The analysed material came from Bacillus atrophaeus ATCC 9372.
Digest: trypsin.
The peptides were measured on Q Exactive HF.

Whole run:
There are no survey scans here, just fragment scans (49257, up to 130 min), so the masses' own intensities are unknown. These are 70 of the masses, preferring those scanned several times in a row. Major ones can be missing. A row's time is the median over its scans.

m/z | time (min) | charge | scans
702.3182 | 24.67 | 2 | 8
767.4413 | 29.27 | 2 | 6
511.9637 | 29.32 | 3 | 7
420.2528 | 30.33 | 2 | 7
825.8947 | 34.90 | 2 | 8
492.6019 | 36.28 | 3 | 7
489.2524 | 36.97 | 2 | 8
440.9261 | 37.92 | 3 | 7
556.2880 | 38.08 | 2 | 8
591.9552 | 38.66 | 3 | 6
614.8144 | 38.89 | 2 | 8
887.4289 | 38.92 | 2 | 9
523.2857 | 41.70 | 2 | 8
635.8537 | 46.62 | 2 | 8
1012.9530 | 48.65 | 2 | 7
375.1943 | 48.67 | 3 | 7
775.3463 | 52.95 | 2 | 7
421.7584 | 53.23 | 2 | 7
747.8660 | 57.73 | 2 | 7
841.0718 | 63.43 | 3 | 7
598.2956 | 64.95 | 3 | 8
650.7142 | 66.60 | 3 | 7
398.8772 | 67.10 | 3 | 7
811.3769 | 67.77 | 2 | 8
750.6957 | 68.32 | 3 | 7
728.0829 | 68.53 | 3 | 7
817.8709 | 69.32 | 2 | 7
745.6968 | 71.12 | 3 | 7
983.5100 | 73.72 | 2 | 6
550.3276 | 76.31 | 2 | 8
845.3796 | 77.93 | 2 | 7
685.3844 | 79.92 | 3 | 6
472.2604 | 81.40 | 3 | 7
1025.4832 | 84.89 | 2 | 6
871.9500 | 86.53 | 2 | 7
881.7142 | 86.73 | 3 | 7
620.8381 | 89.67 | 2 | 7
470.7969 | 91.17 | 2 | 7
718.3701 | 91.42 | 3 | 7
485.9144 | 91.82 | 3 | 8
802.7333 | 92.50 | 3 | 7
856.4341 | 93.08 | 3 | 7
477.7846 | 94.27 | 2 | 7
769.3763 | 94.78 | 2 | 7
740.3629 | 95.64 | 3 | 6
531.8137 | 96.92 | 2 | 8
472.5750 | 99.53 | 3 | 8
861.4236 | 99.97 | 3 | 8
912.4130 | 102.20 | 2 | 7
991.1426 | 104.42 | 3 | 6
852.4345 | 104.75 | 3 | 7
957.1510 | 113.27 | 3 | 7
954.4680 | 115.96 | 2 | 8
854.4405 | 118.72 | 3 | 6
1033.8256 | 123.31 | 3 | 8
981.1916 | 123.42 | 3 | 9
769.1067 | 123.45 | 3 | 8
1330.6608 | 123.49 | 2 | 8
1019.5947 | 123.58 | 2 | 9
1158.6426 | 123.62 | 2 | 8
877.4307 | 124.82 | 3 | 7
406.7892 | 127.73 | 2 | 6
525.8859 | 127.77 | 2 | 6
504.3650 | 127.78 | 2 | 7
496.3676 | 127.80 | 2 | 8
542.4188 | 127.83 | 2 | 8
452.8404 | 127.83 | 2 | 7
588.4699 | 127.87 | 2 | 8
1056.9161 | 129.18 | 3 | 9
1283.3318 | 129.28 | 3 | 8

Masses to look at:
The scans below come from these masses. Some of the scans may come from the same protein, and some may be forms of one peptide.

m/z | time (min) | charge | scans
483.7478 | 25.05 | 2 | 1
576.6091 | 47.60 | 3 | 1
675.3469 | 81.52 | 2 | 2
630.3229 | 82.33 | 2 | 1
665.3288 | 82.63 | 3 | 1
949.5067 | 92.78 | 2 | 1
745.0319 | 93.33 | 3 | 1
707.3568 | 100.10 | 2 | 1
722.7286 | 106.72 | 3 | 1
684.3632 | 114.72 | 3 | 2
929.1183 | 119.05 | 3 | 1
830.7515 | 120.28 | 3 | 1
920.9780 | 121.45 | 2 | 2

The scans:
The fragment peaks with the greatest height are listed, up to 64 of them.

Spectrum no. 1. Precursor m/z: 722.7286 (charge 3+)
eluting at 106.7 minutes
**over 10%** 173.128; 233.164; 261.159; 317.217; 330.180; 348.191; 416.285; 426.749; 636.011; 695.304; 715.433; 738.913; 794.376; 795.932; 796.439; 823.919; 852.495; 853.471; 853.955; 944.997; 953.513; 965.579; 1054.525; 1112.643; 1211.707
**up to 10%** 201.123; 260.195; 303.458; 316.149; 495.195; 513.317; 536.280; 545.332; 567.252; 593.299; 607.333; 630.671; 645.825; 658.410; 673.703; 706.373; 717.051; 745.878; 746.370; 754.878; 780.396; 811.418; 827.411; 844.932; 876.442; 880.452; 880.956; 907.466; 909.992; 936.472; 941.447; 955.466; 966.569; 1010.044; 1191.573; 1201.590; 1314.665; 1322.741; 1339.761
Fragment annotation: a2 = 233.164, y17(2+) = 953.513, y7 = 715.433, y8 = 852.495, b2 = 261.159, y15(2+) = 853.471, y10 = 1112.643, y8(2+) = 426.749, y17(3+) = 636.011, y4 = 416.285, b17-H2O(2+) = 944.997, y3 = 317.217, b9 = 1054.525, y14(2+) 13C = 796.439, y9 = 965.579, y11 = 1211.707, y13(2+) = 738.913, b3-H2O = 330.180, b3 = 348.191, y14(2+) = 795.932, internal LS-CO = 173.128, y5 = 545.332, y18(3+) = 673.703, internal LS = 201.123, y16(2+) = 909.992, b13-H2O(2+) = 745.878, b10 = 1201.590, y12 = 1339.761, b8 = 955.466, b11 = 1314.665, y18(2+) = 1010.044, b13-NH3(2+) = 746.370, y6 = 658.410, internal DNHQ = 495.195, prec-NH3(3+) = 717.051, y2 = 260.195, y12-NH3 = 1322.741, y15-NH3(2+) = 844.932, b13(2+) = 754.878, internal SLD = 316.149, b7 = 827.411, b14(2+) = 811.418
Peptide call: FLSLDNHQVFLHGIEVGLK
Confidence in the match: 99%
Alternative assignments: none found
Source protein: Nitroreductase domain-containing protein (BATR1942_19600, A0ABM5M415)

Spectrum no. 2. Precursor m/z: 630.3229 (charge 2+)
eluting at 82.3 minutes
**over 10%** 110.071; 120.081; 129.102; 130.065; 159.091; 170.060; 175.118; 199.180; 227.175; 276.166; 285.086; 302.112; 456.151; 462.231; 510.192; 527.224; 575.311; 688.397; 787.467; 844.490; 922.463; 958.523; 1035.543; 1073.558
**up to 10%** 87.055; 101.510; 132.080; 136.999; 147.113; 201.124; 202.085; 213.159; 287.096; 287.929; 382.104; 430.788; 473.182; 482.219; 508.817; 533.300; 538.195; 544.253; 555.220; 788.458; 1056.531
Fragment annotation: y6 = 688.397, W immonium = 159.091, y4 = 462.231, y9 = 958.523, y5 = 575.311, y8 = 844.490, y2 = 276.166, y10 = 1073.558, internal LI-CO = 199.180, b2 = 302.112, internal LI = 227.175, y1 = 175.118, b4-NH3 = 456.151, y7 = 787.467, b4 = 473.182, y10-NH3 = 1056.531, b5-NH3 = 555.220, internal DNG = 287.096, internal VL = 213.159, N immonium = 87.055
Peptide call: WDNGVLIGETR
Confidence in the match: 99%
Alternative assignments: none found
Source protein: Nitroreductase domain-containing protein (BATR1942_19600, A0ABM5M415)

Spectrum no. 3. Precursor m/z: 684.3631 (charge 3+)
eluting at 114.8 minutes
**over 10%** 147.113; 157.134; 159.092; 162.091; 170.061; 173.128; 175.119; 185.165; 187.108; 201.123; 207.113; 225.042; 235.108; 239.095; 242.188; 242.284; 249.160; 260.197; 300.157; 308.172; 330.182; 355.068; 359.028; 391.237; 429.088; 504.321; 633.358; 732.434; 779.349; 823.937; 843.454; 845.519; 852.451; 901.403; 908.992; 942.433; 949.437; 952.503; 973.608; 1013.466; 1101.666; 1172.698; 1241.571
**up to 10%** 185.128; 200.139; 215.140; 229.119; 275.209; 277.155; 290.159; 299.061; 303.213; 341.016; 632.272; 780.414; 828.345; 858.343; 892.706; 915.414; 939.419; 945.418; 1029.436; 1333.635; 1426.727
Fragment annotation: y15(2+) = 852.451, a2 = 207.113, y16(2+) = 908.992, b2 = 235.108, y1 = 147.113, y17(2+) = 952.503, y2 = 260.197, y14(2+) = 823.937, y8 = 973.608, y7 = 845.519, internal SL = 201.123, internal SL-CO = 173.128, y9 = 1101.666, y10 = 1172.698, y5 = 633.358, y6 = 732.434, y3 = 391.237, y4 = 504.321, b3-H2O = 330.182, y15-H2O(2+) = 843.454, y2-H2O = 242.188, internal VE = 229.119, y13(2+) = 780.414
Peptide call: FSLGSEEEAQKIVELMIK
Confidence in the match: 99%
Alternative assignments: none found
Source protein: Nitroreductase domain-containing protein (BATR1942_19600, A0ABM5M415)

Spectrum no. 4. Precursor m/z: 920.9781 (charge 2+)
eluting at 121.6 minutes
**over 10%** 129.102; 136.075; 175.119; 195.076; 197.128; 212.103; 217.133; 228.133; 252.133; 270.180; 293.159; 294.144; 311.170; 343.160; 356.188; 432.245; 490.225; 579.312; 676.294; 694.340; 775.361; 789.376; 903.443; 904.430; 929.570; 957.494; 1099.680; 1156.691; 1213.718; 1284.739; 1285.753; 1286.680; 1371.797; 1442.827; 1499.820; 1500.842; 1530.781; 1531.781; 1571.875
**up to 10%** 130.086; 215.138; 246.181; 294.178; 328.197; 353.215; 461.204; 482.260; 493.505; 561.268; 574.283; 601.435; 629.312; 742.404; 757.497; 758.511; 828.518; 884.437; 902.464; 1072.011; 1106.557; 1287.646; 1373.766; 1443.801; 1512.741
Fragment annotation: y13 13C = 1531.781, y13 = 1530.781, b3 = 311.170, b3-NH3 = 294.144, b2 = 212.103, y1-H2O = 129.102, y11 = 1286.680, y8 = 957.494, b2-NH3 = 195.076, b3-H2O = 293.159, internal PFSE = 461.204, internal PFSEI = 574.283, y1-NH3 = 130.086, y4 = 482.260, b8 = 884.437, y6 = 742.404, y2 = 294.178
Peptide call: NPVPFSEISQLFSTFK
Confidence in the match: 90%
Alternative assignments: none found
Source protein: Nitroreductase domain-containing protein (BATR1942_19600, A0ABM5M415)
Likely co-fragmented peptide: IGVAGASAGGGLTAALTLLAR [z=2] - y1 = 175.119, b3 = 270.180, y9 = 929.570, y11 = 1099.680, y13 = 1213.718, y15 = 1371.797, y16 = 1442.827

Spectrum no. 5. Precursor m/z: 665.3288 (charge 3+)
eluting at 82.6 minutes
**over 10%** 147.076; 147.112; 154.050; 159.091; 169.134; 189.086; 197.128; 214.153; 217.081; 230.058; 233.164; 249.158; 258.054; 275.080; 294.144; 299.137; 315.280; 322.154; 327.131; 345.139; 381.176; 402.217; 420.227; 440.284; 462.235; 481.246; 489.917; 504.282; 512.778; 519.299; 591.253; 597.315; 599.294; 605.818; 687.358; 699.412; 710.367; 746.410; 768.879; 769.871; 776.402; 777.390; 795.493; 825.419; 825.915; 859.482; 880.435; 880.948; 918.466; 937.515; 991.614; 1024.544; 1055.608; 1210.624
Fragment annotation: a2 = 189.086, y7 = 937.515, b2 = 217.081, y8 = 1024.544, y11(2+) = 768.879, W immonium = 159.091, y5-NH3 = 710.367, y9 = 1210.624, b3 = 345.139, y3 = 462.235, y12(2+) 13C = 825.915, b3-H2O = 327.131, y1 = 147.112, y9(2+) = 605.818, y10(2+) = 687.358, y12(2+) = 825.419, y13-NH3(2+) = 880.948, y13-H2O(2+) = 880.435, y8(2+) = 512.778, y9-NH3(2+) = 597.315, y4 = 599.294
Peptide call: SEQIYYWSPIKHWEK
Confidence in the match: 99%
Alternative assignments: none found
Source protein: Nitroreductase domain-containing protein (BATR1942_19600, A0ABM5M415)

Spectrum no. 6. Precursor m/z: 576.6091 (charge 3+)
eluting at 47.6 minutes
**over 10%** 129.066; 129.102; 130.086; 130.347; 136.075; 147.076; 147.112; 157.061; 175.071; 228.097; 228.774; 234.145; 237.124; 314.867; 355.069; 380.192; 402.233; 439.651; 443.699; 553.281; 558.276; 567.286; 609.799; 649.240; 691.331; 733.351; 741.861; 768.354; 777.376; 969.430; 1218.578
Fragment annotation: y2 = 234.145, y1-H2O = 129.102, y11(2+) = 691.331, y1 = 147.112, y12(2+) = 741.861, a2 = 147.076, y13(2+) = 777.376, b2 = 175.071, b3-H2O = 228.097, b2-H2O = 157.061, Y immonium = 136.075, y10(2+) = 609.799, y12-NH3(2+) = 733.351, y10 = 1218.578, y1-NH3 = 130.086
Peptide call: SSATYEVLDREQDSK
Confidence in the match: 90%
Alternative assignments: none found
Source protein: General stress protein (BATR1942_08305, A0ABM5LXG7)

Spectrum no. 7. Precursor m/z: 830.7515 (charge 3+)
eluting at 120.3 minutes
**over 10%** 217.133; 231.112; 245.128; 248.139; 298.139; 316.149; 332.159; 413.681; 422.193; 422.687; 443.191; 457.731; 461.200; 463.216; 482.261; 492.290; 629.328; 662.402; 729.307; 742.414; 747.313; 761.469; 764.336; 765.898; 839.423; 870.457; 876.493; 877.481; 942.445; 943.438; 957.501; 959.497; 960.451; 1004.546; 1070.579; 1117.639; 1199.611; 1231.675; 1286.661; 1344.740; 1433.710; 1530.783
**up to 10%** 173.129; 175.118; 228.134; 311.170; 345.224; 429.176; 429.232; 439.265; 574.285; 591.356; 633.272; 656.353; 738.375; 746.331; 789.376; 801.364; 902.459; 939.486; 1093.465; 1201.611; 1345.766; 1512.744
Against scan 4, this peptide measures about 649.29 Da heavier. The peaks in common include scan 4's y4, y6, y8, y11 and y13. Moved by the same mass: that scan's b3 to 960.451 (b8 here).
Fragment annotation: y13 = 1530.783, y8 = 957.501, b6-NH3 = 747.313, y11 = 1286.661, internal PF-CO = 217.133, b7-NH3(2+) = 422.687, b8-NH3 = 943.438, internal PFSE = 461.200, y9 = 1070.579, y5 = 629.328, b8 = 960.451, internal PF = 245.128, y6 = 742.414, y4 = 482.261, y13(2+) = 765.898, b8-H2O = 942.445, a2 = 248.139, y12 = 1433.710, b6 = 764.336, b7-H2O(2+) = 422.193, y10 = 1199.611, internal PFS = 332.159, y7 = 870.457, b6-H2O = 746.331, internal NPV = 311.170, b5-NH3 = 633.272, internal PFSEI = 574.285, internal KNPV = 439.265, y13-H2O = 1512.744, y8-H2O = 939.486
Peptide call: QFDMKNPVPFSEISQLFSTFK
Confidence in the match: 99%
Alternative assignments: none found
Source protein: Nitroreductase domain-containing protein (BATR1942_19600, A0ABM5M415)

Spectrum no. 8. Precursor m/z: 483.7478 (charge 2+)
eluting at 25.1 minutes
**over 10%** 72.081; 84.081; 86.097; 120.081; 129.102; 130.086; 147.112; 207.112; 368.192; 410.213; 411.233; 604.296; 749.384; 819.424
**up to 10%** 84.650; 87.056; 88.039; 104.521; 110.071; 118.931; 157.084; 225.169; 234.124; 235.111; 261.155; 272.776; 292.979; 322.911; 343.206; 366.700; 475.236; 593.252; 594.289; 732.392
Fragment annotation: y1-H2O = 129.102, F immonium = 120.081, K-NH3 immonium = 84.081, y5 = 604.296, L/I immonium = 86.097, y1 = 147.112, a2 = 207.112, y1-NH3 = 130.086, y7(2+) = 410.213, y7 = 819.424, y6(2+) = 366.700, y2 = 261.155, y6 = 732.392, D immonium = 88.039, prec-NH3(2+) = 475.236, b5 = 593.252, N immonium = 87.056, b2 = 235.111
Peptide call: FSKDDLNK
Confidence in the match: 99%
Alternative assignments: none found
Source protein: Nitroreductase domain-containing protein (BATR1942_19600, A0ABM5M415)

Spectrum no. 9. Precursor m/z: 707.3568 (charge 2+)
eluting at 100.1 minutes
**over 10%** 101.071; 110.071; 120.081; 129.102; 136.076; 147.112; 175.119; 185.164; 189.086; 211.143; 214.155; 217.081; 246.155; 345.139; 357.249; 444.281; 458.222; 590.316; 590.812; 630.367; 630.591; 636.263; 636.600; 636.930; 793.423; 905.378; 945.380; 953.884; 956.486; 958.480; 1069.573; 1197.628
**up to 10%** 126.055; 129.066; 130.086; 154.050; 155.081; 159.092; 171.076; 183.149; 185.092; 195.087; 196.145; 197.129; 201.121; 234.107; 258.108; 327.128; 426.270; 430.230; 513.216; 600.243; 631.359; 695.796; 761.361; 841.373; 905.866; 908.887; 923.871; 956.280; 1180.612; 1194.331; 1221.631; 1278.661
Relative to scan 5, the neutral mass is about 580.27 Da lighter. The peaks in common include scan 5's b2, b3 and y1. Shifted by that mass: that scan's y7 to 357.249 (y3 here), y8 to 444.281 (y4 here).
Fragment annotation: y7 = 956.486, b3 = 345.139, y3 = 357.249, Q immonium = 101.071, y4 = 444.281, y6 = 793.423, b2 = 217.081, y8 = 1069.573, a2 = 189.086, y1-H2O = 129.102, Y immonium = 136.076, y1 = 147.112, y9 = 1197.628, y9-H2O(2+) 13C = 590.812, b4 = 458.222, y9-H2O(2+) = 590.316, internal PI = 211.143, internal EQ = 258.108, y9-NH3 = 1180.612, y1-NH3 = 130.086, b3-H2O = 327.128, internal YYW = 513.216, internal PI-CO = 183.149, y4-H2O = 426.270, a4 = 430.230, W immonium = 159.092, internal YYWS = 600.243, internal SP = 185.092
Peptide call: SEQIYYWSPIK
Confidence in the match: 99%
Alternative assignments: none found
Source protein: Nitroreductase domain-containing protein (BATR1942_19600, A0ABM5M415)

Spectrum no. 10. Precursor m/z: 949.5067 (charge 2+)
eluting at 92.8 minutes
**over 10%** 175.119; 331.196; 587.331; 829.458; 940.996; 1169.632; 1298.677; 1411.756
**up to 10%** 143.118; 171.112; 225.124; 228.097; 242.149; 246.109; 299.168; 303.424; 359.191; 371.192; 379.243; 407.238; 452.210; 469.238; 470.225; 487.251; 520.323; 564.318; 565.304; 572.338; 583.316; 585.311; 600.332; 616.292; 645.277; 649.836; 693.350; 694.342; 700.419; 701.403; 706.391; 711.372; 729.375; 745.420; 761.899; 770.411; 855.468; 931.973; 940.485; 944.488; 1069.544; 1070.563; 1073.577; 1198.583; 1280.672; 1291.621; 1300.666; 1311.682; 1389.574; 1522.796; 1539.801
Fragment annotation: y10 = 1169.632, y11 = 1298.677, y5 = 587.331, y12 = 1411.756, a4 = 331.196, y7 = 829.458, y1 = 175.119, prec-NH3(2+) = 940.996, y13(2+) = 770.411, b3-H2O = 228.097, b7 = 729.375, b5 = 487.251, y13 = 1539.801, y13-NH3(2+) = 761.899, y13-NH3 = 1522.796, prec-H2O(2+) = 940.485, y12(2+) = 706.391, y8 = 944.488, b3 = 246.109, b4 = 359.191, y6 = 700.419, internal QLE = 371.192, y10(2+) = 585.311, b5-H2O = 469.238, a6 = 572.338, internal GI-CO = 143.118, b7-H2O = 711.372, b12 = 1311.682, b5-NH3 = 470.225, internal IQ = 242.149, b6 = 600.332, y15(2+) = 855.468, b6-NH3 = 583.316, internal GI = 171.112, y11-H2O = 1280.672, b11 = 1198.583, y11(2+) = 649.836, internal GIQ = 299.168, b10 = 1069.544
Peptide call: STGIQLEPKDELPAMIR
Confidence in the match: 99%
Alternative assignments: none found
Source protein: Nitroreductase domain-containing protein (BATR1942_19600, A0ABM5M415)

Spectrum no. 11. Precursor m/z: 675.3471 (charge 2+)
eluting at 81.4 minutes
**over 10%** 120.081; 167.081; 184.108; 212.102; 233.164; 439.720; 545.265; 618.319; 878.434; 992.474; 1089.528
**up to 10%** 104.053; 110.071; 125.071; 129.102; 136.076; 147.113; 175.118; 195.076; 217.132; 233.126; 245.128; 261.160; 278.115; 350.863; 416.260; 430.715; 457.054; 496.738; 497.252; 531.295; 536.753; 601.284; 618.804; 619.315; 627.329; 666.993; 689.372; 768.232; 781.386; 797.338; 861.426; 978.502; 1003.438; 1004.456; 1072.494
Fragment annotation: y7 = 878.434, internal PN = 212.102, y9 = 1089.528, a2 = 233.164, y7(2+) = 439.720, F immonium = 120.081, y5 = 618.319, internal PN-CO = 184.108, y9(2+) = 545.265, y8 = 992.474, y6 = 781.386, b2 = 261.160, y3 = 416.260, y1 = 175.118, Y immonium = 136.076, y8(2+) = 496.738, y10(2+) = 618.804, y7-H2O(2+) = 430.715, y4 = 531.295, y9-NH3(2+) = 536.753, y9-NH3 = 1072.494, y5-NH3 = 601.284, internal FP-CO = 217.132, internal FP = 245.128
Peptide call: IFPNPYSDQIR
Confidence in the match: 99%
Alternative assignments: none found
Source protein: Nitroreductase domain-containing protein (BATR1942_19600, A0ABM5M415)

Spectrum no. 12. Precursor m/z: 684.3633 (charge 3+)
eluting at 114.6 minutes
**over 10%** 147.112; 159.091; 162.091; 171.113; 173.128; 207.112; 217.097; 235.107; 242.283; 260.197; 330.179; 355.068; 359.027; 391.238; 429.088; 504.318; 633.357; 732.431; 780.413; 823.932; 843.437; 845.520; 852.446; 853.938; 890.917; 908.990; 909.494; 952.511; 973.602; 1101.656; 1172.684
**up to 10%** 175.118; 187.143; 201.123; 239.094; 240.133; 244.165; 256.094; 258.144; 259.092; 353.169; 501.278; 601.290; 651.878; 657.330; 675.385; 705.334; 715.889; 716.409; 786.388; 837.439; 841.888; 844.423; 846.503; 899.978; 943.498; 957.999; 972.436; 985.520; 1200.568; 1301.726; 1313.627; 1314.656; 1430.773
Same precursor as scan 3 and at about the same time. The peaks in common include scan 3's y8, y9, y10, y13(2+), y14(2+), y15(2+), y16(2+) and y17(2+).
Fragment annotation: y15(2+) = 852.446, a2 = 207.112, y16(2+) 13C = 909.494, b2 = 235.107, y16(2+) = 908.990, y17(2+) = 952.511, y1 = 147.112, y14(2+) = 823.932, y6 = 732.431, y2 = 260.197, y7 = 845.520, y3 = 391.238, internal SL-CO = 173.128, y10 = 1172.684, y8 = 973.602, y5 = 633.357, y4 = 504.318, b2-H2O = 217.097, b3-H2O = 330.179, y13(2+) = 780.413, y15-H2O(2+) = 843.437, internal LG = 171.113, y9 = 1101.656, y12(2+) = 715.889, internal SLG-H2O = 240.133, y12 = 1430.773, y11 = 1301.726, internal SL = 201.123, y17-H2O(2+) = 943.498, internal SLG = 258.144, internal EE = 259.092, y16-H2O(2+) = 899.978
Peptide call: FSLGSEEEAQKIVELMIK
Confidence in the match: 99%
Alternative assignments: none found
Source protein: Nitroreductase domain-containing protein (BATR1942_19600, A0ABM5M415)

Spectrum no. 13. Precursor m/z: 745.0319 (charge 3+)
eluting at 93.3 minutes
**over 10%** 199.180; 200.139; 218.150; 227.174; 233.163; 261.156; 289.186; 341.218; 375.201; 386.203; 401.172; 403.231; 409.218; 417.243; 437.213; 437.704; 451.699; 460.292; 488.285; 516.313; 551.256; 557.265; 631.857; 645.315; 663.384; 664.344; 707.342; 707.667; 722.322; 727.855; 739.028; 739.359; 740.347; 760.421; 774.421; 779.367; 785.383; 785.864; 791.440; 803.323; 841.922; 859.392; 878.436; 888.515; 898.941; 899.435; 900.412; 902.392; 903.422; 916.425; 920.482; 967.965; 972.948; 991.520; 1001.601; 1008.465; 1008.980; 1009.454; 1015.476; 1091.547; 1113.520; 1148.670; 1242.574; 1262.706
Fragment annotation: no ion series assigned
Peptide call: no confident match

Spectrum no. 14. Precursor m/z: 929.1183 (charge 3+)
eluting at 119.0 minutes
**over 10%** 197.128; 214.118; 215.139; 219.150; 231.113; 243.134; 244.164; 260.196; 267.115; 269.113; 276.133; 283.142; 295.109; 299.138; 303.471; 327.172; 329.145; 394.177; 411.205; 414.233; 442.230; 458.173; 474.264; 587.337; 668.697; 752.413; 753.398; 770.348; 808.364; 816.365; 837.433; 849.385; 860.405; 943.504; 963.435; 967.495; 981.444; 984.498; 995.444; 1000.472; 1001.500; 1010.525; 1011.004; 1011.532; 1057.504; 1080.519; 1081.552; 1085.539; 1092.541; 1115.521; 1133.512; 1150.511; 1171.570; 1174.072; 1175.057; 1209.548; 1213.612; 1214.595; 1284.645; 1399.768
Fragment annotation: y19(2+) = 1092.541, y20(2+) = 1174.072, y18(2+) = 1011.004, b3 = 276.133, y17(2+) = 967.495, y2 = 260.196, y4(2+) = 244.164
Peptide call: AGFYYYSPSENSLLLVNNIDQVIK with a calcium ion in place of two protons (+37.947 Da) (unlocalised)
Confidence in the match: 40%
Alternative assignments: none found
Source protein: Nitroreductase domain-containing protein (BATR1942_19600, A0ABM5M415), if the peptide is right

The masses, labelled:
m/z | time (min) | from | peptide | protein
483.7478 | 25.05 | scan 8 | FSKDDLNK | Nitroreductase domain-containing protein (A0ABM5M415)
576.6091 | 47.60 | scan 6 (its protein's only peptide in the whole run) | SSATYEVLDREQDSK | General stress protein (A0ABM5LXG7) (rests on one peptide)
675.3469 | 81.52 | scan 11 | IFPNPYSDQIR | Nitroreductase domain-containing protein (A0ABM5M415)
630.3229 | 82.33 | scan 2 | WDNGVLIGETR | Nitroreductase domain-containing protein (A0ABM5M415)
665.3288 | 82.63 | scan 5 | SEQIYYWSPIKHWEK | Nitroreductase domain-containing protein (A0ABM5M415)
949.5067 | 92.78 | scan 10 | STGIQLEPKDELPAMIR | Nitroreductase domain-containing protein (A0ABM5M415)
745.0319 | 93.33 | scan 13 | unassigned | -
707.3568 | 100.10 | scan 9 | SEQIYYWSPIK | Nitroreductase domain-containing protein (A0ABM5M415)
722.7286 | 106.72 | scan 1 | FLSLDNHQVFLHGIEVGLK | Nitroreductase domain-containing protein (A0ABM5M415)
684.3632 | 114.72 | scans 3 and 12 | FSLGSEEEAQKIVELMIK | Nitroreductase domain-containing protein (A0ABM5M415)
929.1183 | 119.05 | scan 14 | AGFYYYSPSENSLLLVNNIDQVIK and a calcium ion in place of two protons (+37.947 Da), position not fixed by the fragments (only a guess) | Nitroreductase domain-containing protein (A0ABM5M415), if the peptide is right
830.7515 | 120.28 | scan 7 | QFDMKNPVPFSEISQLFSTFK | Nitroreductase domain-containing protein (A0ABM5M415)
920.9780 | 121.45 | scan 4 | NPVPFSEISQLFSTFK | Nitroreductase domain-containing protein (A0ABM5M415)

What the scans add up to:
- Scans 1, 2, 3, 4, 5, 7, 8, 9, 10, 11 and 12: 10 peptides of Nitroreductase domain-containing protein (BATR1942_19600, A0ABM5M415). These scans cover residues 2-27, 56-73, 94-112, 127-143, 150-170 and 304-322 of its 325 residues. Scan 14 may belong here too.